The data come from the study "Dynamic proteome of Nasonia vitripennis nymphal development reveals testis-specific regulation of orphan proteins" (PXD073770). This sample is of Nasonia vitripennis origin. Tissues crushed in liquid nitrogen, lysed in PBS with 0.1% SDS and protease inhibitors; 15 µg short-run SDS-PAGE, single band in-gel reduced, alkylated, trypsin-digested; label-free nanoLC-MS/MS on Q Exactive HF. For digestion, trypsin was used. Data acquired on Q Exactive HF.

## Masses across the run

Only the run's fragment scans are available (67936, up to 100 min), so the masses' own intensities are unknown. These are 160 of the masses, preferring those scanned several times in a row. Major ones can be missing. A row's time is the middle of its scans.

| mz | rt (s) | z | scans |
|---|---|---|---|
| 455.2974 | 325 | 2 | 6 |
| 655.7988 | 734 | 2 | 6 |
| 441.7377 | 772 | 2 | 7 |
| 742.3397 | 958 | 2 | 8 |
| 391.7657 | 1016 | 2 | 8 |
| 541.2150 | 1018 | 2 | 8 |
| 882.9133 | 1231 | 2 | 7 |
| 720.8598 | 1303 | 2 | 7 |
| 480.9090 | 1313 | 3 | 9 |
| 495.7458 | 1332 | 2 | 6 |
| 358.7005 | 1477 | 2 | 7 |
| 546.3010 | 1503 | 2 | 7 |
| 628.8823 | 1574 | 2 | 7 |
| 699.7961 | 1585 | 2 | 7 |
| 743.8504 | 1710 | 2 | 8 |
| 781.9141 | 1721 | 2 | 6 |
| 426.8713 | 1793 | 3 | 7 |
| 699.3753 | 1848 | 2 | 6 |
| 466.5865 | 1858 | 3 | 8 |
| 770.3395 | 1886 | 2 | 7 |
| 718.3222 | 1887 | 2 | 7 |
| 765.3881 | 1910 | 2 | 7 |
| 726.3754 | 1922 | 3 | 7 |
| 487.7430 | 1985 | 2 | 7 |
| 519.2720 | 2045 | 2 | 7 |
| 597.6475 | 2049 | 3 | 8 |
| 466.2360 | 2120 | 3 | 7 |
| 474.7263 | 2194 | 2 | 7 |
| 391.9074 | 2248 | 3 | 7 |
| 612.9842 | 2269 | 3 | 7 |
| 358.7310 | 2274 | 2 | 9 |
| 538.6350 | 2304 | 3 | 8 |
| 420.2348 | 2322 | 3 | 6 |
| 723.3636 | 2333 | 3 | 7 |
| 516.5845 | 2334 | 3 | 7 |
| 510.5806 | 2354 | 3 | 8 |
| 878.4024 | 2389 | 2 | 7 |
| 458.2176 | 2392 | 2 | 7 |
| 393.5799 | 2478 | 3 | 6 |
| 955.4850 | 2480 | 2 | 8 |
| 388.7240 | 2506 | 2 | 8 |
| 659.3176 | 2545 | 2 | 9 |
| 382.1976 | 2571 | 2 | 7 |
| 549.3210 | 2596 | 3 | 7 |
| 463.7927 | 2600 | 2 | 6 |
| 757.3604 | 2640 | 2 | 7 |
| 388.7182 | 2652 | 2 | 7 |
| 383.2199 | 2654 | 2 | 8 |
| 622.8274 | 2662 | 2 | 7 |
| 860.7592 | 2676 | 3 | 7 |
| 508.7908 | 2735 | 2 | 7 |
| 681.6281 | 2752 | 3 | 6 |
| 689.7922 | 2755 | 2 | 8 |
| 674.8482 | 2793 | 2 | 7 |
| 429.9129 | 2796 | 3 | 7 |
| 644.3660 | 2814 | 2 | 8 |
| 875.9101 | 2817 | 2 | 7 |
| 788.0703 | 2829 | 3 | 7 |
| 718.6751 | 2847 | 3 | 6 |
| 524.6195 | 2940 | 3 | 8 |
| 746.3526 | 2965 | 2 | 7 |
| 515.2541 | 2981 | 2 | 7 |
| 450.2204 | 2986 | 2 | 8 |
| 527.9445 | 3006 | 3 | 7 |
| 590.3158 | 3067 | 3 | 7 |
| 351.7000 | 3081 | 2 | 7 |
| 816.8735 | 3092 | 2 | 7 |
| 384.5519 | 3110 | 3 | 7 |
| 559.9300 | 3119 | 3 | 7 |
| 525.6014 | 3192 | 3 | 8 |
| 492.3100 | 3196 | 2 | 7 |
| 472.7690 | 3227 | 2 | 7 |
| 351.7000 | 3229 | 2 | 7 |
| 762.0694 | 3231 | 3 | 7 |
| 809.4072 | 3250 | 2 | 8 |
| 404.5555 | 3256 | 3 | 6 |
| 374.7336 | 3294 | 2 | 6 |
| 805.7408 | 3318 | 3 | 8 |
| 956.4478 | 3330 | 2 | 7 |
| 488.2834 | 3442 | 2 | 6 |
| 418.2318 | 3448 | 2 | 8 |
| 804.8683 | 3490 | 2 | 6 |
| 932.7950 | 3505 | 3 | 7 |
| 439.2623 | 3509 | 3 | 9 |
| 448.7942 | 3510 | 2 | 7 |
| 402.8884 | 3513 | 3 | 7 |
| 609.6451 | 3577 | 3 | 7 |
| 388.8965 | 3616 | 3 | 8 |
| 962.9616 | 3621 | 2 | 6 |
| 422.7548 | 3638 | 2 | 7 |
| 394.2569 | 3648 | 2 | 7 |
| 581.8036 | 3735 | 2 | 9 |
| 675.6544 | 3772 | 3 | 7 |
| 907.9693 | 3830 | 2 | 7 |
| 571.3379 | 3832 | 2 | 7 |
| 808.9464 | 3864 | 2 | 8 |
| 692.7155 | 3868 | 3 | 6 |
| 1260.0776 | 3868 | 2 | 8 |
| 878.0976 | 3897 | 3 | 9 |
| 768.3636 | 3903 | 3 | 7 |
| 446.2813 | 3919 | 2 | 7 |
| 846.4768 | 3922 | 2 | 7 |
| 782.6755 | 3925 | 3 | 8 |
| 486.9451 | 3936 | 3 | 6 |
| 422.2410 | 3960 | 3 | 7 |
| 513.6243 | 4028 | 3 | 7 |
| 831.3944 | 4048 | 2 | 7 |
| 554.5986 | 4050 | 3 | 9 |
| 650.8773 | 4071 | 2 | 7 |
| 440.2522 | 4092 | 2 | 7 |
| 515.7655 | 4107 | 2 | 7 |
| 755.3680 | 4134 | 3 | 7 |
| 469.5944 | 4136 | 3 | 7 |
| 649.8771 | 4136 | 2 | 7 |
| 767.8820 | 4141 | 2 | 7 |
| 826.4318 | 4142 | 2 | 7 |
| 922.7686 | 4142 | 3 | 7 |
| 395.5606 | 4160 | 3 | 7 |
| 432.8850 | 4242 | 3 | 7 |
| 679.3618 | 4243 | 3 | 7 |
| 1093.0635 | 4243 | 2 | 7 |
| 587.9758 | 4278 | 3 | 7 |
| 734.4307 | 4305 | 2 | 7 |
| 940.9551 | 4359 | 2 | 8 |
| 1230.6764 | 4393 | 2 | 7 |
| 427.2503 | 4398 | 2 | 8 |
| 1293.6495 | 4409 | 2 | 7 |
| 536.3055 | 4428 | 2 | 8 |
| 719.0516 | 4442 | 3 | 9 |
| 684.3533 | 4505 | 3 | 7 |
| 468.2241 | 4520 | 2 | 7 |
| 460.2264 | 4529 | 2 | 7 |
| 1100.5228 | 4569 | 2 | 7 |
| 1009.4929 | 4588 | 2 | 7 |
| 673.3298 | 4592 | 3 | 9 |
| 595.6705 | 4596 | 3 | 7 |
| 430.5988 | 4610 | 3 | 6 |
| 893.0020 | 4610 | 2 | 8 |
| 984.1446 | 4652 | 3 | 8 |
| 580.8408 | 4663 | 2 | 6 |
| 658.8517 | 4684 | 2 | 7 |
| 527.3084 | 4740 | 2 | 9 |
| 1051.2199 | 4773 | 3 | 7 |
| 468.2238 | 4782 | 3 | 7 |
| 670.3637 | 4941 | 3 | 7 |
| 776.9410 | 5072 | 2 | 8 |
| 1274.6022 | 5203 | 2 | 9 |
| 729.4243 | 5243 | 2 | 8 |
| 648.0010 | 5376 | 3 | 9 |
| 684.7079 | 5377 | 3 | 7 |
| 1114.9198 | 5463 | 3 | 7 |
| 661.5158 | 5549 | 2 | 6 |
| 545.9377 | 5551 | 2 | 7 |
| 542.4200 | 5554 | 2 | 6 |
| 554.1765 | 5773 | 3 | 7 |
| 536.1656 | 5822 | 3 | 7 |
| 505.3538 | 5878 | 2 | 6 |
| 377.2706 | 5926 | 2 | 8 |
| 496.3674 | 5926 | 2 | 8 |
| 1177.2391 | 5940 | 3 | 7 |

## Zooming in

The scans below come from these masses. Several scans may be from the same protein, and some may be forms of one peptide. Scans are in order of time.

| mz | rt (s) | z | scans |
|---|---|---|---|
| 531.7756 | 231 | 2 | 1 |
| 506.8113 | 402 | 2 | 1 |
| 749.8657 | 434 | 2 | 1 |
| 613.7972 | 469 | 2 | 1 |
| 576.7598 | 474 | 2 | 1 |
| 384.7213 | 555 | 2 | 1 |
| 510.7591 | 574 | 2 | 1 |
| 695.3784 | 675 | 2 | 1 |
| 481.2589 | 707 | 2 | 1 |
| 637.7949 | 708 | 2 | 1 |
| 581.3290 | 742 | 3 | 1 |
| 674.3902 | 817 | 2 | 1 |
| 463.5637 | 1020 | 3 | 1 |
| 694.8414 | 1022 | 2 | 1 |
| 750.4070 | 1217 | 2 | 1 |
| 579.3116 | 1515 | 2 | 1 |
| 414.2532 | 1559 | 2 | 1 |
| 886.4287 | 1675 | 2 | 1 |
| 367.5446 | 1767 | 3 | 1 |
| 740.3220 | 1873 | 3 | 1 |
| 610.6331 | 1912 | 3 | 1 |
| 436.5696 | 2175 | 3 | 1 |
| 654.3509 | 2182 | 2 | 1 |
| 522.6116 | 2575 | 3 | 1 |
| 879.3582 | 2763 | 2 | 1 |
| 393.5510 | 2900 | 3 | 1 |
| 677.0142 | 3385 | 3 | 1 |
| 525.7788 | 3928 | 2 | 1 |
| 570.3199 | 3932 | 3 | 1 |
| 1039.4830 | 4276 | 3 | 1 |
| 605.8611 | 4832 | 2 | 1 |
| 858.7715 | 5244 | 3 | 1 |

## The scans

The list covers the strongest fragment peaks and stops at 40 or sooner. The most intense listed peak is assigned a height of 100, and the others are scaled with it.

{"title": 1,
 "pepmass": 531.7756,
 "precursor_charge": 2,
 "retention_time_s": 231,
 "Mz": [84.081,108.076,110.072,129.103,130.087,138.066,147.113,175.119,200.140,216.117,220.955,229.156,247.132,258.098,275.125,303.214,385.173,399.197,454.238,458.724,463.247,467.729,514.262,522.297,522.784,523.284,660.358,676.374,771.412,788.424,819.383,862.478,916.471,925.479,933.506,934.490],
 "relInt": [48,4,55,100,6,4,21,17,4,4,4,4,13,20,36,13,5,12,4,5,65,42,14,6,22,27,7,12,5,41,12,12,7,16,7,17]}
Ion assignments: {"y1 +K": 147.113, "y2 +R": 303.214, "y5 +ELD": 660.358, "y6 +Q": 788.424, "y7 +H": 925.479, "y7^2+": 463.247, "b2 +HH": 275.125, "b7^2+": 458.724, "y1-H2O": 129.103, "y1-NH3": 130.087, "y6-NH3": 771.412, "y7-H2O^2+": 454.238, "b3-H2O": 385.173, "a2": 247.132, "internal ELDR": 514.262, "Imm-K-NH3": 84.081, "Imm-H": 110.072}
Top candidate: HHQELDRK (99%)
From: non-specific serine/threonine protein kinase (A0A7M7GI83)

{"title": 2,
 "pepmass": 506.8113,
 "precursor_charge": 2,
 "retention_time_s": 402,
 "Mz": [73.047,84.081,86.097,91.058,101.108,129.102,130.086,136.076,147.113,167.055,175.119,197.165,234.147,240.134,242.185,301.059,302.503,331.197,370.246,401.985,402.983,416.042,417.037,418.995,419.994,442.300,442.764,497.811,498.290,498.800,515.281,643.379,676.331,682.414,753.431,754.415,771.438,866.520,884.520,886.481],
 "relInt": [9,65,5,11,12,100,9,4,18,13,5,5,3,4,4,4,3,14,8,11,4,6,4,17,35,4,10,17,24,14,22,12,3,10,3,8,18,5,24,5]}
Ion assignments: {"y1 +K": 147.113, "y2 +S": 234.147, "y3 +P": 331.197, "y5 +PS": 515.281, "y6 +K": 643.379, "y7 +Q": 771.438, "y8 +L": 884.520, "y8^2+": 442.764, "b2 +KL": 242.185, "b3 +Q": 370.246, "b6 +KPS": 682.414, "b8 +PS": 866.520, "y1-H2O": 129.102, "y1-NH3": 130.086, "y7-H2O": 753.431, "y7-NH3": 754.415, "a1": 101.108, "prec-H2O^2+": 497.811, "prec-NH3^2+": 498.290, "Imm-K-NH3": 84.081, "Imm-L/I": 86.097}
Top candidate: KLQKPSPSK (99%)
From: Uncharacterized protein (A0A7M7QHZ9)

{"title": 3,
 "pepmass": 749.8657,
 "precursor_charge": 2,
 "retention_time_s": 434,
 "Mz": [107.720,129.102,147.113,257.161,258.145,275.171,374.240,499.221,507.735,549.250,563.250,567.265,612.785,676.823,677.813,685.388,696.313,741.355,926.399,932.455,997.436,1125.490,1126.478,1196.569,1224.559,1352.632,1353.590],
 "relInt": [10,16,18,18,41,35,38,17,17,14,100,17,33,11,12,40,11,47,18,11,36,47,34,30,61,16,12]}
Ion assignments: {"y1 +K": 147.113, "y2 +Q": 275.171, "y3 +V": 374.240, "b5": 567.265, "b6 +E": 696.313, "b8 +TE": 926.399, "b9 +A": 997.436, "b9^2+": 499.221, "b10 +Q": 1125.490, "b10^2+": 563.250, "b11 +V": 1224.559, "b11^2+": 612.785, "b12 +Q": 1352.632, "y1-H2O": 129.102, "y2-H2O": 257.161, "y2-NH3": 258.145, "b5-H2O": 549.250, "a11": 1196.569, "prec-NH3^2+": 741.355}
Top candidate: TGRHDETEAQVQK (99%)
From: Uncharacterized protein (A0A7M7QHZ9)

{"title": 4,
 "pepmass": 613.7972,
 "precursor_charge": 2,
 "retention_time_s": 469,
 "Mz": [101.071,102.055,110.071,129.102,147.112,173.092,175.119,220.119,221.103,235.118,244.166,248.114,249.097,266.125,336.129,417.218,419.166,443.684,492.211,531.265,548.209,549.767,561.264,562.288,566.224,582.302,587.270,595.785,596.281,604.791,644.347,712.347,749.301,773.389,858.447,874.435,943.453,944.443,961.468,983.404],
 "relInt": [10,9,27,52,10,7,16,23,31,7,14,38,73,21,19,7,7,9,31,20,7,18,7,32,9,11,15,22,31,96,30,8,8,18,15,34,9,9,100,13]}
Ion assignments: {"y1 +R": 175.119, "y3 +NQ": 417.218, "y4 +N": 531.265, "y5 +L": 644.347, "y6 +E": 773.389, "y7 +T": 874.435, "y8 +S": 961.468, "y9^2+ +H": 549.767, "b2 +QH": 266.125, "y8-H2O": 943.453, "y8-NH3": 944.443, "b2-H2O": 248.114, "b2-NH3": 249.097, "b3-NH3": 336.129, "b5-NH3": 566.224, "a1": 101.071, "prec-H2O^2+": 604.791, "Imm-E": 102.055, "Imm-H": 110.071}
Top candidate: QHSTELNNQR (99%)
From: non-specific serine/threonine protein kinase (A0A7M7GI83)

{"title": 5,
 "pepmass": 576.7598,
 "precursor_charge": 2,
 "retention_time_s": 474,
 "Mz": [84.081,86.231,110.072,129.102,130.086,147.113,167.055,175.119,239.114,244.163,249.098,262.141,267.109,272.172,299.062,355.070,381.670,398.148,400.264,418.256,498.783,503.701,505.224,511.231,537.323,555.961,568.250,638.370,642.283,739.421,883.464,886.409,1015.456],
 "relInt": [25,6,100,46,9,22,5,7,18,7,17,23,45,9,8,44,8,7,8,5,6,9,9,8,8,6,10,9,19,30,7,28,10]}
Ion assignments: {"y1 +K": 147.113, "y2 +D": 262.141, "y4 +NE": 505.224, "y5 +H": 642.283, "y7 +ML": 886.409, "y8 +E": 1015.456, "b2 +HE": 267.109, "b3 +M": 398.148, "b4 +L": 511.231, "b6^2+ +HN": 381.670, "b8^2+ +ED": 503.701, "y1-H2O": 129.102, "y1-NH3": 130.086, "b2-H2O": 249.098, "a2": 239.114, "prec-NH3^2+": 568.250, "Imm-K-NH3": 84.081, "Imm-H": 110.072}
Top candidate: HEMLHNEDK (99%)
From: Uncharacterized protein (A0A7M7QHZ9)

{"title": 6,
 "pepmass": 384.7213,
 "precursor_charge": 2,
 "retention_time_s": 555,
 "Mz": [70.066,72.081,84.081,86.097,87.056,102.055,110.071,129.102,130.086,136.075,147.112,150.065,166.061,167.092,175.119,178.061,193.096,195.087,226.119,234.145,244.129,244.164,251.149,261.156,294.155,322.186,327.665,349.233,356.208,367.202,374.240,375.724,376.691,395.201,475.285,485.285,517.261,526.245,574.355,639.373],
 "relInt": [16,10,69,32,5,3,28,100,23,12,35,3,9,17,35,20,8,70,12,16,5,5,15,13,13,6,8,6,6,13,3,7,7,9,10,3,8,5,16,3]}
Ion assignments: {"y1 +K": 147.112, "y2 +N": 261.156, "y3 +L": 374.240, "y4 +T": 475.285, "y5 +V": 574.355, "y6^2+ +H": 356.208, "b2 +GH": 195.087, "b3 +V": 294.155, "b4 +T": 395.201, "y1-H2O": 129.102, "y1-NH3": 130.086, "y2-NH3": 244.129, "a2": 167.092, "Imm-V": 72.081, "Imm-K-NH3": 84.081, "Imm-L/I": 86.097, "Imm-N": 87.056, "Imm-H": 110.071}
Top candidate: GHVTLNK (99%)
From: Protein lingerer (100118888, A0A7M7TD13)

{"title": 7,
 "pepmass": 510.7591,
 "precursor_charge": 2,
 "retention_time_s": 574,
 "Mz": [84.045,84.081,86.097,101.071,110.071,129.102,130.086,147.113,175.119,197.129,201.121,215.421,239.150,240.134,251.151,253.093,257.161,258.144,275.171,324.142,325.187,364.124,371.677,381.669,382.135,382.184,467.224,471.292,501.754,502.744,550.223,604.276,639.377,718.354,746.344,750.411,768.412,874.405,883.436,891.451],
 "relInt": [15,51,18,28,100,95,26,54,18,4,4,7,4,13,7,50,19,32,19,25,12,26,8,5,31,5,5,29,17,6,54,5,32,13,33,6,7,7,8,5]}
Ion assignments: {"y1 +K": 147.113, "y2 +Q": 275.171, "y4 +PV": 471.292, "y6 +PA": 639.377, "y7 +E": 768.412, "b2 +HD": 253.093, "b3 +E": 382.135, "b5 +PA": 550.223, "b6^2+ +P": 324.142, "b7 +V": 746.344, "b8 +Q": 874.405, "y1-H2O": 129.102, "y1-NH3": 130.086, "y2-H2O": 257.161, "y2-NH3": 258.144, "y7-H2O": 750.411, "b3-H2O": 364.124, "a7": 718.354, "prec-H2O^2+": 501.754, "internal PV": 197.129, "internal PVQ": 325.187, "Imm-E-H2O": 84.045, "Imm-K-NH3": 84.081, "Imm-Q": 101.071, "Imm-H": 110.071}
Top candidate: HDEPAPVQK (99%)
From: Uncharacterized protein (A0A7M7QHZ9)

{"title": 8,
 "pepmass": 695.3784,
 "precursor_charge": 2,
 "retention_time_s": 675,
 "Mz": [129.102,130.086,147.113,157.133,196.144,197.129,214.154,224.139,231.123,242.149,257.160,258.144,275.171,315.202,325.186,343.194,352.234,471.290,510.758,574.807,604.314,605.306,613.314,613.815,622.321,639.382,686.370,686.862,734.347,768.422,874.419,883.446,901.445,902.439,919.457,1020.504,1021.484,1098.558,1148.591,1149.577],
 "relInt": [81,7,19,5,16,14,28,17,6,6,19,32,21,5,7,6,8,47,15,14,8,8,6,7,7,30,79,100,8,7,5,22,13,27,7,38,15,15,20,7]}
Relative to scan 7, this peptide measures about 369.24 Da heavier. Recurring here: scan 7's y1, y2, y4, y6 and y7. Moved by the same mass: scan 7's b2 to 622.321 (b5 here), b5 to 919.457 (b8 here).
Ion assignments: {"y1 +K": 147.113, "y2 +Q": 275.171, "y4 +PV": 471.290, "y6 +PA": 639.382, "y7 +E": 768.422, "y8 +D": 883.446, "y9 +H": 1020.504, "y9^2+": 510.758, "y10 +K": 1148.591, "y10^2+": 574.807, "b2 +QI": 242.149, "b5 +KHD": 622.321, "b8 +EPA": 919.457, "y1-H2O": 129.102, "y1-NH3": 130.086, "y2-H2O": 257.160, "y2-NH3": 258.144, "b2-H2O": 224.139, "b3-H2O": 352.234, "b5-H2O": 604.314, "b5-NH3": 605.306, "b6-NH3": 734.347, "b8-H2O": 901.445, "b8-NH3": 902.439, "b10-NH3": 1098.558, "b11-H2O^2+": 613.314, "b11-NH3^2+": 613.815, "a2": 214.154, "prec-H2O^2+": 686.370, "prec-NH3^2+": 686.862, "internal PV": 197.129, "internal PVQ": 325.186}
Top candidate: QIKHDEPAPVQK (99%)
From: Uncharacterized protein (A0A7M7QHZ9)

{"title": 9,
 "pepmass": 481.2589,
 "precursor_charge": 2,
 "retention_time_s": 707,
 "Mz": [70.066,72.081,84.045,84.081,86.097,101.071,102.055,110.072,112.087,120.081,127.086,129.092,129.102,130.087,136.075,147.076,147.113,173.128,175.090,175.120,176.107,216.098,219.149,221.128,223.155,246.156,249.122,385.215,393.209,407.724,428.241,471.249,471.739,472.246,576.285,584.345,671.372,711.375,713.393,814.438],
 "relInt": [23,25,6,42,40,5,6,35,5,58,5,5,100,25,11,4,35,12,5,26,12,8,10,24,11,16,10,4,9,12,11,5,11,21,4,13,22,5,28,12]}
Ion assignments: {"y1 +K": 147.113, "y5": 584.345, "y6 +E": 713.393, "y7 +T": 814.438, "y7^2+": 407.724, "b2 +FT": 249.122, "y1-H2O": 129.102, "y1-NH3": 130.087, "a2": 221.128, "prec-H2O^2+": 472.246, "Imm-P": 70.066, "Imm-E-H2O": 84.045, "Imm-K-NH3": 84.081, "Imm-E": 102.055, "Imm-R-NH3": 112.087, "Imm-F": 120.081}
Top candidate: FTESRPPK (99%)
From: Cleavage and polyadenylation specificity factor subunit 1 (A0A7M7IX83)

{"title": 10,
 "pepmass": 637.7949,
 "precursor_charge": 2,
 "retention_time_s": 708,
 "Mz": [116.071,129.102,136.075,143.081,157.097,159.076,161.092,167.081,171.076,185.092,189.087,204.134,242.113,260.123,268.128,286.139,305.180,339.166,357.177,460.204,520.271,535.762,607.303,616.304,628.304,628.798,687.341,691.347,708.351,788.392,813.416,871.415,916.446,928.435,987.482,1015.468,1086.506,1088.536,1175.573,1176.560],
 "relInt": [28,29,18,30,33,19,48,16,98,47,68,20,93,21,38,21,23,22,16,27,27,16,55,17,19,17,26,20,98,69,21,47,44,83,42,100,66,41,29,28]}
Ion assignments: {"y2 +GK": 204.134, "y3 +T": 305.180, "y5 +SQ": 520.271, "y6 +S": 607.303, "y7 +T": 708.351, "y8 +Y": 871.415, "y9 +G": 928.435, "y10 +S": 1015.468, "y11 +A": 1086.506, "b2 +ST": 189.087, "b3 +A": 260.123, "y1-H2O": 129.102, "b2-H2O": 171.076, "b3-H2O": 242.113, "a2": 161.092, "internal AS": 159.076, "Imm-Y": 136.075}
Top candidate: STASGYTSSQTGK (99%)
From: Protein lingerer (100118888, A0A7M7TD13)

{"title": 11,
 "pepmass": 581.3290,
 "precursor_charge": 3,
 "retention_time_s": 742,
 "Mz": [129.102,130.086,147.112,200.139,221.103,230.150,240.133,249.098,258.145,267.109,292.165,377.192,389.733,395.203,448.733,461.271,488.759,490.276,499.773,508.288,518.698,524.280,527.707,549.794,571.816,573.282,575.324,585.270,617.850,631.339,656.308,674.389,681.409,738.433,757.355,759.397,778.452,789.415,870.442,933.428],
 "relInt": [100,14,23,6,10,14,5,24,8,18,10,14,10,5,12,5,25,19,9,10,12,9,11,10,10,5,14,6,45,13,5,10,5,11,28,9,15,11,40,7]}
Ion assignments: {"y1 +K": 147.112, "y6": 631.339, "y7 +Q": 759.397, "y8^2+ +H": 448.733, "y11^2+ +PLK": 617.850, "y12^2+ +I": 674.389, "y13^2+ +K": 738.433, "b2 +EH": 267.109, "b3 +K": 395.203, "b4 +I": 508.288, "y1-H2O": 129.102, "y1-NH3": 130.086, "b2-H2O": 249.098, "b3-H2O": 377.192, "b4-H2O": 490.276, "prec-H2O^3+": 575.324}
Top candidate: EHKIPLKHQAGEQVK (99%)
From: Uncharacterized protein (A0A7M7QHZ9)

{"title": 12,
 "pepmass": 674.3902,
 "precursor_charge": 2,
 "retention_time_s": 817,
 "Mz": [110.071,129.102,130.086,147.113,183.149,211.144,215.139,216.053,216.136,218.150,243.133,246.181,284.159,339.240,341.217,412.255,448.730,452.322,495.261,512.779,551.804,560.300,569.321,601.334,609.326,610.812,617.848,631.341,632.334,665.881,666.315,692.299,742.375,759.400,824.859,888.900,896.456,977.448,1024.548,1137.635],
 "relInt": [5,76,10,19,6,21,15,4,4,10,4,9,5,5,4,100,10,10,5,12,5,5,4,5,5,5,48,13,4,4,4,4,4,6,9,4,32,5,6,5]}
Relative to scan 11, the neutral mass is about 394.20 Da lighter. The peaks in common include that scan's y1, y6, y7, y8^2+ and y11^2+.
Ion assignments: {"y1 +K": 147.113, "y2 +V": 246.181, "y5 +GEQ": 560.300, "y6 +A": 631.341, "y7 +Q": 759.400, "y8 +H": 896.456, "y8^2+": 448.730, "y9 +K": 1024.548, "y9^2+": 512.779, "y10 +L": 1137.635, "y10^2+": 569.321, "y11^2+ +P": 617.848, "b2 +IP": 211.144, "b4 +LK": 452.322, "b10^2+": 551.804, "b11^2+ +V": 601.334, "y1-H2O": 129.102, "y1-NH3": 130.086, "y7-NH3": 742.375, "y11-NH3^2+": 609.326, "a2": 183.149, "prec-NH3^2+": 665.881, "internal PLK": 339.240, "Imm-H": 110.071}
Top candidate: IPLKHQAGEQVK (99%)
From: Uncharacterized protein (A0A7M7QHZ9)

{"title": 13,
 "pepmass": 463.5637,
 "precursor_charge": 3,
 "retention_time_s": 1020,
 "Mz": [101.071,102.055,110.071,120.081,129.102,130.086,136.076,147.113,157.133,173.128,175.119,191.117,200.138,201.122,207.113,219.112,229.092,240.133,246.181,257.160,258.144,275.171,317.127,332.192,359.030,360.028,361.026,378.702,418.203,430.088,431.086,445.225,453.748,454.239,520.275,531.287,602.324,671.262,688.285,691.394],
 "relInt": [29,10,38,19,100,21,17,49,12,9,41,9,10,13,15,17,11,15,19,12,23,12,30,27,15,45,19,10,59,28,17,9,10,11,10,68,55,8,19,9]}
Ion assignments: {"y1 +R": 175.119, "y3 +NE": 418.203, "y4 +L": 531.287, "y5 +A": 602.324, "b2 +NN": 229.092, "b6": 688.285, "b6-NH3": 671.262, "Imm-E": 102.055}
Top candidate: NNSKEDVALNER (99%)
From: Protein lingerer (100118888, A0A7M7TD13)

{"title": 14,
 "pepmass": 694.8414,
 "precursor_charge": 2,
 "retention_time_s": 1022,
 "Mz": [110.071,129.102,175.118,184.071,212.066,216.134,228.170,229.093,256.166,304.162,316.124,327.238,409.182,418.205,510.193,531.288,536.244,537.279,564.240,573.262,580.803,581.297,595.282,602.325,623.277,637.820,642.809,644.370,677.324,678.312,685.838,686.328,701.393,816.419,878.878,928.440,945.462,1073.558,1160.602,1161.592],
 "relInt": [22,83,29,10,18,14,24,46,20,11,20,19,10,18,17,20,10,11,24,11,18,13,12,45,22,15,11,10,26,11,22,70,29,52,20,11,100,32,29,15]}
Same neutral mass as scan 13, at another charge and at about the same time. Shared peaks include scan 13's b2, y1, y3, y4 and y5.
Ion assignments: {"y1 +R": 175.118, "y2 +E": 304.162, "y3 +N": 418.205, "y4 +L": 531.288, "y5 +A": 602.325, "y6 +V": 701.393, "y7 +D": 816.419, "y8 +E": 945.462, "y9 +K": 1073.558, "y9^2+": 537.279, "y10^2+ +S": 580.803, "y11^2+ +N": 637.820, "b2 +NN": 229.093, "b3 +S": 316.124, "b5 +KE": 573.262, "y8-NH3": 928.440, "b2-NH3": 212.066, "prec-H2O^2+": 685.838, "prec-NH3^2+": 686.328, "internal SK": 216.134}
Top candidate: NNSKEDVALNER (99%)
From: Protein lingerer (100118888, A0A7M7TD13)

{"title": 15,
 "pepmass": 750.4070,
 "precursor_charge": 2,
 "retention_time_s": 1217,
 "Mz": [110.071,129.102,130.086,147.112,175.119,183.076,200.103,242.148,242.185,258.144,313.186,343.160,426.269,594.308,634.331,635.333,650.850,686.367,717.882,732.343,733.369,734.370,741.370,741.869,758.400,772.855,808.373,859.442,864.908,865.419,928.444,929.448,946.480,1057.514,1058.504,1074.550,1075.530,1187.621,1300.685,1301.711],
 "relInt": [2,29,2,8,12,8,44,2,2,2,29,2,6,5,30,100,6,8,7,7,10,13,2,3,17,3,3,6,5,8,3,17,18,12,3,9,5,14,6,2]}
Ion assignments: {"y1 +K": 147.112, "y6": 758.400, "y7 +T": 859.442, "y8 +S": 946.480, "y9 +Q": 1074.550, "y10 +L": 1187.621, "y10^2+": 594.308, "y11 +I": 1300.685, "y11^2+": 650.850, "b2 +AQ": 200.103, "b3 +I": 313.186, "b4 +L": 426.269, "y1-H2O": 129.102, "y1-NH3": 130.086, "y2-NH3": 258.144, "y6-NH3": 741.370, "y8-NH3": 929.448, "y9-NH3": 1057.514, "b2-NH3": 183.076, "internal QI": 242.148}
Top candidate: AQILQSTPKEEQK (99%)
From: non-specific serine/threonine protein kinase (A0A7M7GI83)

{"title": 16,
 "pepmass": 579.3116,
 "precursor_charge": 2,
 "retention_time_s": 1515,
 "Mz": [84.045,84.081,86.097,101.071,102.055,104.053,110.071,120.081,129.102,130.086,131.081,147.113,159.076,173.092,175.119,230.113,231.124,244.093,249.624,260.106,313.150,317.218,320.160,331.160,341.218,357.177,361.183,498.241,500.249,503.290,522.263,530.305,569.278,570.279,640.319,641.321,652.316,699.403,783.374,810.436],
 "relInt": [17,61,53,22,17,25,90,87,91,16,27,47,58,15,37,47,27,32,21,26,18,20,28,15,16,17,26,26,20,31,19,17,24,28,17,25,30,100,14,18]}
Ion assignments: {"y1 +K": 147.113, "y6": 699.403, "b2 +SA": 159.076, "b3 +A": 230.113, "b4 +T": 331.160, "y1-H2O": 129.102, "y1-NH3": 130.086, "y7-NH3": 810.436, "b4-H2O": 313.150, "a2": 131.081, "internal DIQ": 357.177, "Imm-Q-NH3": 84.045, "Imm-K-NH3": 84.081, "Imm-L/I": 86.097, "Imm-Q": 101.071}
Top candidate: SAATQPVDIQK (99%)
From: Protein lingerer (100118888, A0A7M7TD13)

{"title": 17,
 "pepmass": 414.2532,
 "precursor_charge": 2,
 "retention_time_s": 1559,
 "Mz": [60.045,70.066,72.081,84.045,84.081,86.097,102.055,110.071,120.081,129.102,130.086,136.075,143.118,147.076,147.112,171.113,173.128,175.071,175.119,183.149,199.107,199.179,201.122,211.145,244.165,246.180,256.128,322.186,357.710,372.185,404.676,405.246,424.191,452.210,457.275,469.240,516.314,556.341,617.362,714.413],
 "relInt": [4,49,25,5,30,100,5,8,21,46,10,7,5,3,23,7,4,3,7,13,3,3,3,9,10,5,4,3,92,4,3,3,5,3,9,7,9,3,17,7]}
Ion assignments: {"y1 +K": 147.112, "y2 +V": 246.180, "y5 +GNV": 516.314, "y6 +T": 617.362, "y7 +P": 714.413, "y7^2+": 357.710, "b2 +LP": 211.145, "y1-H2O": 129.102, "y1-NH3": 130.086, "a2": 183.149, "prec-H2O^2+": 405.246, "internal PT-CO": 171.113, "internal PT": 199.107, "internal PTG": 256.128, "internal TGNV": 372.185, "internal PTGNV": 469.240, "Imm-P": 70.066, "Imm-V": 72.081, "Imm-K-NH3": 84.081, "Imm-L/I": 86.097}
Top candidate: LPTGNVVK (99%)
From: Uncharacterized protein (A0A7M7QHZ9)

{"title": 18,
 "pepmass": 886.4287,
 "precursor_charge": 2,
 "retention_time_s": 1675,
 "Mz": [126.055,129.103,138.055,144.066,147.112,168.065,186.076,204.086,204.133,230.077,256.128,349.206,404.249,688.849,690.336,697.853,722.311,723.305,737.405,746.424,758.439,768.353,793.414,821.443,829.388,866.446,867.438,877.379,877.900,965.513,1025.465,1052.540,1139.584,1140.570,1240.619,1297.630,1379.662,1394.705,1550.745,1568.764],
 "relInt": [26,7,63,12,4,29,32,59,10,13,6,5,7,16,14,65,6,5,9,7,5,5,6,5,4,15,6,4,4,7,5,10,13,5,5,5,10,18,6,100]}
Ion assignments: {"y1 +K": 147.112, "y3 +TT": 349.206, "y7": 737.405, "y8 +E": 866.446, "y9 +V": 965.513, "y10 +S": 1052.540, "y11 +S": 1139.584, "y12 +T": 1240.619, "y13 +G": 1297.630, "y14 +P": 1394.705, "y14^2+": 697.853, "y1-H2O": 129.103, "y14-H2O^2+": 688.849, "ox HexNAc fragment": 138.055, "ox HexNAc fragment": 144.066, "ox HexNAc-2H2O": 168.065, "ox HexNAc-H2O": 186.076, "ox HexNAc": 204.086, "Y0": 1568.764, "internal PGT": 256.128}
Top candidate: SSPGTSSVESTSITTK + O-linked sugar of composition HexNAc1 (+203.079 Da) (site open) (90%)
From: Protein lingerer (100118888, A0A7M7TD13)

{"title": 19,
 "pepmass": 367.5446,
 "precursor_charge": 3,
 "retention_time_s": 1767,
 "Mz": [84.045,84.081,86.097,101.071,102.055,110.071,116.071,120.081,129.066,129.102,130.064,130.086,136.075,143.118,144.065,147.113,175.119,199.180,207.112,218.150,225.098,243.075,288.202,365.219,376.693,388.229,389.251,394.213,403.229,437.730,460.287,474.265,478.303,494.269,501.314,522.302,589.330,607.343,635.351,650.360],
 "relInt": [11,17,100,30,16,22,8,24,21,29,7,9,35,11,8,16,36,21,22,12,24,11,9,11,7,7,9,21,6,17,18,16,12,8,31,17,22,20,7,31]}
Ion assignments: {"y1 +R": 175.119, "y4 +FVT": 522.302, "y5 +Q": 650.360, "y6^2+ +H": 394.213, "y7^2+ +S": 437.730, "y8^2+ +L": 494.269, "a2": 199.180, "Imm-Q-NH3": 84.045, "Imm-L/I": 86.097, "Imm-Q": 101.071, "Imm-H": 110.071, "Imm-F": 120.081}
Top candidate: LLSHQFVTR (99%)
From: non-specific serine/threonine protein kinase (A0A7M7GI83)

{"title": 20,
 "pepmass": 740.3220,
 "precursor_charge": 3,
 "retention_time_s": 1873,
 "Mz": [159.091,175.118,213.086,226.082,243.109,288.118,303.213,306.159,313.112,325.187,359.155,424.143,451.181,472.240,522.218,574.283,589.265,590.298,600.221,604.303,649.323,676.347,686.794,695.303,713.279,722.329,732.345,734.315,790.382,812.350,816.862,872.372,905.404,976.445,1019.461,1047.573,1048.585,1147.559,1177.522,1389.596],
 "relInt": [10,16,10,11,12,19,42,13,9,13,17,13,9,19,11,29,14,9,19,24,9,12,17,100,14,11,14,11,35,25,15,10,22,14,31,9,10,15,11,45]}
Ion assignments: {"y1 +R": 175.118, "y2 +K": 303.213, "y5 +GED": 604.303, "y6 +W": 790.382, "y7 +D": 905.404, "y8 +A": 976.445, "y10 +SN": 1177.522, "y10^2+": 589.265, "y12 +PD": 1389.596, "y12^2+": 695.303, "y15^2+ +SGV": 816.862, "b2 +QN": 243.109, "y12-NH3^2+": 686.794, "y16-NH3^2+": 872.372, "b2-NH3": 226.082, "b3-NH3": 313.112, "b7-H2O": 713.279, "b8-H2O": 812.350, "prec-H2O^3+": 734.315, "internal PD": 213.086, "internal PDSNAD": 600.221, "Imm-W": 159.091}
Top candidate: QNSEQSGVPDSNADWGEDKR (99%)
From: Protein lingerer (100118888, A0A7M7TD13)

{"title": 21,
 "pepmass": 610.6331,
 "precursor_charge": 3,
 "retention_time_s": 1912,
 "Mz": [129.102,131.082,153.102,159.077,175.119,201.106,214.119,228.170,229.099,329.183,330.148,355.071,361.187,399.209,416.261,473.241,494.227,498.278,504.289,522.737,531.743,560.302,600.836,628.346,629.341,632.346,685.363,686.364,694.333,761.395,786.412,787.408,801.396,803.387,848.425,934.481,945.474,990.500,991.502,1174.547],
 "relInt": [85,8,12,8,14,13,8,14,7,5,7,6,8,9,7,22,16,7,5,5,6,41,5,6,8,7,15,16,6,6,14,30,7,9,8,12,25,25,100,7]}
Ion assignments: {"y1 +R": 175.119, "y4 +SNK": 504.289, "y5 +Q": 632.346, "y6 +E": 761.395, "y7 +S": 848.425, "y8 +P": 945.474, "y8^2+": 473.241, "y10 +ND": 1174.547, "y12^2+ +NV": 694.333, "y14^2+ +TI": 801.396, "b2 +PM": 229.099, "b3 +T": 330.148, "a2": 201.106, "internal TIN": 329.183}
Top candidate: PMTINVNDPSEQSNKR (99%)
From: Uncharacterized protein (A0A7M7QHZ9)

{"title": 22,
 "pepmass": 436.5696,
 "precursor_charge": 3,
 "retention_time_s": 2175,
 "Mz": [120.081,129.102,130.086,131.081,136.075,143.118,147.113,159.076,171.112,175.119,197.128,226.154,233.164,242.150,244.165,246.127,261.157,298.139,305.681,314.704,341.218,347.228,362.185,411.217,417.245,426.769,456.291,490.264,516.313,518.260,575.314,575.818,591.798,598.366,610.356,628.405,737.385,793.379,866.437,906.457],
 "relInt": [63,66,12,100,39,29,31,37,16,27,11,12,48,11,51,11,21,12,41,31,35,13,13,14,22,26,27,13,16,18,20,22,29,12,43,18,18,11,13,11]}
Ion assignments: {"y1 +K": 147.113, "y2 +P": 244.165, "y6": 737.385, "y7 +E": 866.437, "y8^2+ +L": 490.264, "y10^2+ +GL": 575.314, "b2 +SA": 159.076, "y1-H2O": 129.102, "y1-NH3": 130.086, "y2-H2O": 226.154, "a2": 131.081, "internal AGL": 242.150, "y10^2+ isotope": 575.818}
Top candidate: SAGLLEHNELPK (99%)
From: Protein lingerer (100118888, A0A7M7TD13)

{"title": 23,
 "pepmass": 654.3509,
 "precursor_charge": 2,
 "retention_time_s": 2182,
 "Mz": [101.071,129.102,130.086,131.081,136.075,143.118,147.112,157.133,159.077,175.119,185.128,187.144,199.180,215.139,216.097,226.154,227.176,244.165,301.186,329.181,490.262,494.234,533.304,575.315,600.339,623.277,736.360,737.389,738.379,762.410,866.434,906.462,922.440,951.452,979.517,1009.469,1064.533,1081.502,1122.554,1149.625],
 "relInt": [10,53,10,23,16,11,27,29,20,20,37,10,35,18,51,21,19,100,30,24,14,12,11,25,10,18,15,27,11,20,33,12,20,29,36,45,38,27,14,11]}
Same neutral mass as scan 22, in a different charge state and at about the same time. Recurring here: that scan's b2, y1, y2, y6, y7, y8^2+ and y10^2+.
Ion assignments: {"y1 +K": 147.112, "y2 +P": 244.165, "y5 +NEL": 600.339, "y6 +H": 737.389, "y7 +E": 866.434, "y8 +L": 979.517, "y8^2+": 490.262, "y10 +GL": 1149.625, "y10^2+": 575.315, "b2 +SA": 159.077, "b3 +G": 216.097, "b4 +L": 329.181, "b9": 951.452, "b10 +L": 1064.533, "y1-H2O": 129.102, "y1-NH3": 130.086, "y2-H2O": 226.154, "a2": 131.081, "a4": 301.186, "internal LL-CO": 199.180, "internal LL": 227.176, "internal LEHN": 494.234}
Top candidate: SAGLLEHNELPK (99%)
From: Protein lingerer (100118888, A0A7M7TD13)
Probably co-isolated: ALLSC(cam)TQSTAVR (2+), giving y1 175.119, b2 185.128, y5 533.304, y7 762.410, y8 922.440, y9 1009.469, y10 1122.554

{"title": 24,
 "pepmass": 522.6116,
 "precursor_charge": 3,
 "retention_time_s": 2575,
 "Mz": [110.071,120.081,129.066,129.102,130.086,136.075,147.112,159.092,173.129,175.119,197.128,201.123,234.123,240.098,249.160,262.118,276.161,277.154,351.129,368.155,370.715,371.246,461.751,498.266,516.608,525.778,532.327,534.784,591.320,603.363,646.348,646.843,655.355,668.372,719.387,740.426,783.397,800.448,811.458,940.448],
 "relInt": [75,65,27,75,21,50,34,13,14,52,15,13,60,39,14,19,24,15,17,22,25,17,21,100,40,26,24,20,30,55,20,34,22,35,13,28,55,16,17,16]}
Ion assignments: {"y1 +R": 175.119, "y4 +MLL": 532.327, "y5 +A": 603.363, "y6 +H": 740.426, "y6^2+": 370.715, "y7 +A": 811.458, "y9^2+ +EQ": 534.784, "y10^2+ +L": 591.320, "y11^2+ +Q": 655.355, "y12^2+ +Q": 719.387, "b4": 498.266, "y8-NH3^2+": 461.751, "y9-H2O^2+": 525.778, "y11-H2O^2+": 646.348, "y11-NH3^2+": 646.843, "b2-NH3": 240.098, "b3-NH3": 368.155, "prec-H2O^3+": 516.608, "Imm-H": 110.071}
Top candidate: QQQLEQAHAMLLR (99%)
From: non-specific serine/threonine protein kinase (A0A7M7GI83)

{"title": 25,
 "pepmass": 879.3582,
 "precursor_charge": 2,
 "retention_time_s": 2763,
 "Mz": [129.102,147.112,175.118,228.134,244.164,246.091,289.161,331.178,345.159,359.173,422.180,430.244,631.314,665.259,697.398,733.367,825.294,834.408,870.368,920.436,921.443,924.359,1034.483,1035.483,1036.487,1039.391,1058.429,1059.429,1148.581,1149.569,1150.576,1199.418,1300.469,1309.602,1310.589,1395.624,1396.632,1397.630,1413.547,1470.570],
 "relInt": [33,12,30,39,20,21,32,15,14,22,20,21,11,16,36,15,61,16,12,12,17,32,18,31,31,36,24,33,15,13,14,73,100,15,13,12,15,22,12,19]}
Ion assignments: {"y1 +R": 175.118, "y3 +SC(cam)": 422.180, "y5 +NE": 665.259, "y6 +C(cam)": 825.294, "y7 +V": 924.359, "y8 +D": 1039.391, "y9 +C(cam)": 1199.418, "y10 +T": 1300.469, "y11 +L": 1413.547, "y12 +G": 1470.570, "b4": 345.159, "a2": 129.102, "internal GMG": 246.091, "internal GMGL": 359.173}
Top candidate: VGMGLTC(cam)DVC(cam)NESC(cam)R (99%)
From: Uncharacterized protein (A0A7M7QHZ9)

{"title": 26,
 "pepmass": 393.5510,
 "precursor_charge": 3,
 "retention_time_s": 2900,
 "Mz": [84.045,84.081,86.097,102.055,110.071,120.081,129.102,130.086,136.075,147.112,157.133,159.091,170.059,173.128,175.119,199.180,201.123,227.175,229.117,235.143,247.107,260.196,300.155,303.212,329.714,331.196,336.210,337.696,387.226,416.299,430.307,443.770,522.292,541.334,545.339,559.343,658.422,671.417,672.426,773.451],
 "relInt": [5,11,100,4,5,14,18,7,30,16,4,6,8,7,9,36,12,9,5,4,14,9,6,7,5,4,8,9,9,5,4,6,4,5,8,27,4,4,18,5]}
Ion assignments: {"y1 +K": 147.112, "y2 +R": 303.212, "y3 +I": 416.299, "y4 +E": 545.339, "y5 +L": 658.422, "y5^2+": 329.714, "y6 +D": 773.451, "y6^2+": 387.226, "y7^2+ +L": 443.770, "y1-H2O": 129.102, "y1-NH3": 130.086, "a1": 102.055, "internal LD-CO": 201.123, "internal LD": 229.117, "Imm-E-H2O": 84.045, "Imm-K-NH3": 84.081, "Imm-L/I": 86.097, "Imm-Y": 136.075}
Top candidate: EYLDLEIRK (99%)
From: non-specific serine/threonine protein kinase (A0A7M7GI83)

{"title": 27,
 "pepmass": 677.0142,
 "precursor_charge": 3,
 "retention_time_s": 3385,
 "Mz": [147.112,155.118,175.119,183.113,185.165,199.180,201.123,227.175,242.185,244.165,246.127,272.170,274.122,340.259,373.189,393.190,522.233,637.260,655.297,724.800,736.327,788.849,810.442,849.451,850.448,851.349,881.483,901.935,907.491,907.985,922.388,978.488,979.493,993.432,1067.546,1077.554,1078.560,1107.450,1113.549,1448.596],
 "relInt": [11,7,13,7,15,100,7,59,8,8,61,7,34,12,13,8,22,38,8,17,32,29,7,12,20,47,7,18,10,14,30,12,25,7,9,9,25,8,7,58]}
Ion assignments: {"y1 +R": 175.119, "y3 +MS": 393.190, "y4 +E": 522.233, "y5 +D": 637.260, "y6 +V": 736.327, "y7 +D": 851.349, "y8 +A": 922.388, "y9 +A": 993.432, "y13": 1448.596, "y13^2+": 724.800, "y14^2+ +K": 788.849, "y16^2+ +II": 901.935, "b2 +II": 227.175, "b3 +I": 340.259, "a2": 199.180, "internal IK": 242.185}
Top candidate: IIIIKPEDNAADVDEMSR (99%)
From: Uncharacterized protein (A0A7M7QHZ9)

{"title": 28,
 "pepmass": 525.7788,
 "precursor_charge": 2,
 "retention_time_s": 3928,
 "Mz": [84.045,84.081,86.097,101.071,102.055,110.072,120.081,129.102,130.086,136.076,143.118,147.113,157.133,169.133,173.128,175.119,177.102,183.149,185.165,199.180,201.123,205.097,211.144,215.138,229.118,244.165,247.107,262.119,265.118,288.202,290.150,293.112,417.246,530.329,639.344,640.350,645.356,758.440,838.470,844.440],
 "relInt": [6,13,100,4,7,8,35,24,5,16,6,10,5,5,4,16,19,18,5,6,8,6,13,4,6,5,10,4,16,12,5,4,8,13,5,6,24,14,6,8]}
Against scan 26, this peptide measures about 128.09 Da lighter. Shifted by that mass: scan 26's y2 to 175.119 (y1 here), y3 to 288.202 (y2 here), y4 to 417.246 (y3 here), y5 to 530.329 (y4 here), y6 to 645.356 (y5 here).
Ion assignments: {"y1 +R": 175.119, "y2 +I": 288.202, "y3 +E": 417.246, "y4 +L": 530.329, "y5 +D": 645.356, "y6 +L": 758.440, "b2 +EY": 293.112, "a1": 102.055, "a2": 265.118, "internal LD-CO": 201.123, "internal LD": 229.118, "Imm-E-H2O": 84.045, "Imm-L/I": 86.097, "Imm-Y": 136.076}
Top candidate: EYLDLEIR (99%)
From: non-specific serine/threonine protein kinase (A0A7M7GI83)

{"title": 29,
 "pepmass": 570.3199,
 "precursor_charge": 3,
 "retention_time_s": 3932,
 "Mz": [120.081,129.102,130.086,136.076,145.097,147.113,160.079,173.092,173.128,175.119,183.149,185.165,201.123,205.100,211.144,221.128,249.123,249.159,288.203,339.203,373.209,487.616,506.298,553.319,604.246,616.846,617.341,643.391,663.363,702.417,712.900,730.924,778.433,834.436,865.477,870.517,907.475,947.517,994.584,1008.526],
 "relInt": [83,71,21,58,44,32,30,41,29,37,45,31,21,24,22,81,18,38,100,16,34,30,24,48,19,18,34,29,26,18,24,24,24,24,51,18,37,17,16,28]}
Ion assignments: {"y1 +R": 175.119, "y4 +HIQ": 553.319, "y8": 994.584, "y12^2+": 730.924, "y12^3+": 487.616, "b2 +TF": 249.123, "y10-H2O^2+": 616.846, "y10-NH3^2+": 617.341, "a2": 221.128, "internal PLQ": 339.203, "Imm-F": 120.081}
Top candidate: TFPLQQSLQIHIQR (90%)
From: Uncharacterized protein (A0A7M7QHZ9)

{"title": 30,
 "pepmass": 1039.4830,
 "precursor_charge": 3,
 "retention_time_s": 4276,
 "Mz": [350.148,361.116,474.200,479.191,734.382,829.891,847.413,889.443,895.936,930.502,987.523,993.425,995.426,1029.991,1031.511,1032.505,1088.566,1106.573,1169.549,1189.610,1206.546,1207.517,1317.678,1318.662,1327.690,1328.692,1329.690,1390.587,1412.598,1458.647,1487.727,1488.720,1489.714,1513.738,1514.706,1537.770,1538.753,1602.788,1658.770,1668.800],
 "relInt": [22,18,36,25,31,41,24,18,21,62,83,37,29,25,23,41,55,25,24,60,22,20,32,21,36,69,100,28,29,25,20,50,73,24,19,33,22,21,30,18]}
Ion assignments: {"y7": 734.382, "y9 +PV": 930.502, "y10 +G": 987.523, "y11 +T": 1088.566, "y12 +T": 1189.610, "y13 +Q": 1317.678, "y15 +GY": 1537.770, "b4-H2O": 479.191}
Top candidate: MPHMPTTGYYDATLGYQTTGPVTSLGNSR (90%)
From: Protein lingerer (100118888, A0A7M7TD13)

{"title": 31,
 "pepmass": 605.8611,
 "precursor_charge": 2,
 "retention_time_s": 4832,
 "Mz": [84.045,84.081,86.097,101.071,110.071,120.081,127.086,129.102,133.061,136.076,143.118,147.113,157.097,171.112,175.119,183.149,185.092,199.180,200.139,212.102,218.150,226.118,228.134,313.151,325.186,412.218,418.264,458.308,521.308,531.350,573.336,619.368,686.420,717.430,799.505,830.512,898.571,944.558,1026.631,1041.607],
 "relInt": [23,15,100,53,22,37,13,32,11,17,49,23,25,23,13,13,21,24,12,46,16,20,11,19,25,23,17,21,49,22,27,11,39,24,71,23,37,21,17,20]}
Ion assignments: {"y1 +R": 175.119, "y4 +LIG": 458.308, "y5 +D": 573.336, "y6 +I": 686.420, "y7 +L": 799.505, "y8 +V": 898.571, "y9 +Q": 1026.631, "b2 +SP": 185.092, "b3 +Q": 313.151, "b4 +V": 412.218, "a2": 157.097, "internal PQV": 325.186, "Imm-Q-NH3": 84.045, "Imm-L/I": 86.097, "Imm-Q": 101.071}
Top candidate: SPQVLIDLIGR (99%)
From: non-specific serine/threonine protein kinase (A0A7M7GI83)

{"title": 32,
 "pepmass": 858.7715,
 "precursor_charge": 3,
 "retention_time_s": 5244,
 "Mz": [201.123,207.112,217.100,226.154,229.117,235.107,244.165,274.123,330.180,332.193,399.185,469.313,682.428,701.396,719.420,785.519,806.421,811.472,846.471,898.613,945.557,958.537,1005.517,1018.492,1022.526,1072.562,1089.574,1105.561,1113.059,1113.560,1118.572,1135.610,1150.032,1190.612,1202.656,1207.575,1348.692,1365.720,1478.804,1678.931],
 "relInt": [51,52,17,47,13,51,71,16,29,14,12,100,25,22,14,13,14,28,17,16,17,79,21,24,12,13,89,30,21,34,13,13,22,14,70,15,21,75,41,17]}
Ion assignments: -
Top candidate: no peptide assigned
Several fragments fit a peptide of similar m/z: FSLSENSESLLYLMFENVPKPK (3+), giving b2 235.107, y2 244.165, y4 469.313, y6 682.428, y7 811.472, y8 958.537, y9 1089.574, y10 1202.656, y11 1365.720, y12 1478.804, y14 1678.931

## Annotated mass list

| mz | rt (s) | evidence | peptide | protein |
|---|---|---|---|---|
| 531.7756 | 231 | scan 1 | HHQELDRK | non-specific serine/threonine protein kinase (A0A7M7GI83) |
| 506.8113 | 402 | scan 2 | KLQKPSPSK | Uncharacterized protein (A0A7M7QHZ9) |
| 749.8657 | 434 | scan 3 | TGRHDETEAQVQK | Uncharacterized protein (A0A7M7QHZ9) |
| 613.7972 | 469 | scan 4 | QHSTELNNQR | non-specific serine/threonine protein kinase (A0A7M7GI83) |
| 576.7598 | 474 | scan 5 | HEMLHNEDK | Uncharacterized protein (A0A7M7QHZ9) |
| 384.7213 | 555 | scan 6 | GHVTLNK | Protein lingerer (A0A7M7TD13) |
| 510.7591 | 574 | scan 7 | HDEPAPVQK | Uncharacterized protein (A0A7M7QHZ9) |
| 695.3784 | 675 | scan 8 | QIKHDEPAPVQK | Uncharacterized protein (A0A7M7QHZ9) |
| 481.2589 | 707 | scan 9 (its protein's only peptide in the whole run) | FTESRPPK | Cleavage and polyadenylation specificity factor subunit 1 (A0A7M7IX83) (rests on one peptide) |
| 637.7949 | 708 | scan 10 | STASGYTSSQTGK | Protein lingerer (A0A7M7TD13) |
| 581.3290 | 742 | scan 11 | EHKIPLKHQAGEQVK | Uncharacterized protein (A0A7M7QHZ9) |
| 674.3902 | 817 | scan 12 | IPLKHQAGEQVK | Uncharacterized protein (A0A7M7QHZ9) |
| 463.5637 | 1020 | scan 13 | NNSKEDVALNER | Protein lingerer (A0A7M7TD13) |
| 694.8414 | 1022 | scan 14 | NNSKEDVALNER | Protein lingerer (A0A7M7TD13) |
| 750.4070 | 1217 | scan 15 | AQILQSTPKEEQK | non-specific serine/threonine protein kinase (A0A7M7GI83) |
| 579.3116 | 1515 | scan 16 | SAATQPVDIQK | Protein lingerer (A0A7M7TD13) |
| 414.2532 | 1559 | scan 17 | LPTGNVVK | Uncharacterized protein (A0A7M7QHZ9) |
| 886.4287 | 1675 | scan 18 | SSPGTSSVESTSITTK + O-linked sugar of composition HexNAc1 (+203.079 Da) (site open) | Protein lingerer (A0A7M7TD13) |
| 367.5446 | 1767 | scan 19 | LLSHQFVTR | non-specific serine/threonine protein kinase (A0A7M7GI83) |
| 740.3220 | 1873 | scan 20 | QNSEQSGVPDSNADWGEDKR | Protein lingerer (A0A7M7TD13) |
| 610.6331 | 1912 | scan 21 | PMTINVNDPSEQSNKR | Uncharacterized protein (A0A7M7QHZ9) |
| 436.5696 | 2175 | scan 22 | SAGLLEHNELPK | Protein lingerer (A0A7M7TD13) |
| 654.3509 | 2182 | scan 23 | SAGLLEHNELPK | Protein lingerer (A0A7M7TD13) |
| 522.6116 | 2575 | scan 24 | QQQLEQAHAMLLR | non-specific serine/threonine protein kinase (A0A7M7GI83) |
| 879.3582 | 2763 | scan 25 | VGMGLTC(cam)DVC(cam)NESC(cam)R | Uncharacterized protein (A0A7M7QHZ9) |
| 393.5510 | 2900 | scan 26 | EYLDLEIRK | non-specific serine/threonine protein kinase (A0A7M7GI83) |
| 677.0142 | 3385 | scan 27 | IIIIKPEDNAADVDEMSR | Uncharacterized protein (A0A7M7QHZ9) |
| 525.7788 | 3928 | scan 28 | EYLDLEIR | non-specific serine/threonine protein kinase (A0A7M7GI83) |
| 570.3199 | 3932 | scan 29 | TFPLQQSLQIHIQR | Uncharacterized protein (A0A7M7QHZ9) |
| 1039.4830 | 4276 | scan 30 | MPHMPTTGYYDATLGYQTTGPVTSLGNSR | Protein lingerer (A0A7M7TD13) |
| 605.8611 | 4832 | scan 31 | SPQVLIDLIGR | non-specific serine/threonine protein kinase (A0A7M7GI83) |
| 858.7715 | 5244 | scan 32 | not assigned | - |

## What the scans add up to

- Scans 1, 4, 15, 19, 24, 26, 28 and 31: 8 peptides of non-specific serine/threonine protein kinase (A0A7M7GI83). These scans cover residues 353-361, 364-374, 564-571, 655-663, 688-700, 727-736 and 788-800 of its 973 residues.
- Scans 2, 3, 5, 7, 8, 11, 12, 17, 21, 25, 27 and 29: 12 peptides of Uncharacterized protein (A0A7M7QHZ9). These scans cover residues 99-114, 206-219, 329-337, 422-436, 503-511, 576-600, 608-622, 746-753 and 955-972 of its 1181 residues.
- Scans 6, 10, 13, 14, 16, 18, 20, 22, 23 and 30: 8 peptides of Protein lingerer (100118888, A0A7M7TD13). These scans cover residues 54-65, 121-140, 307-318, 459-474, 526-536, 848-876, 1007-1019 and 1044-1050 of its 1133 residues.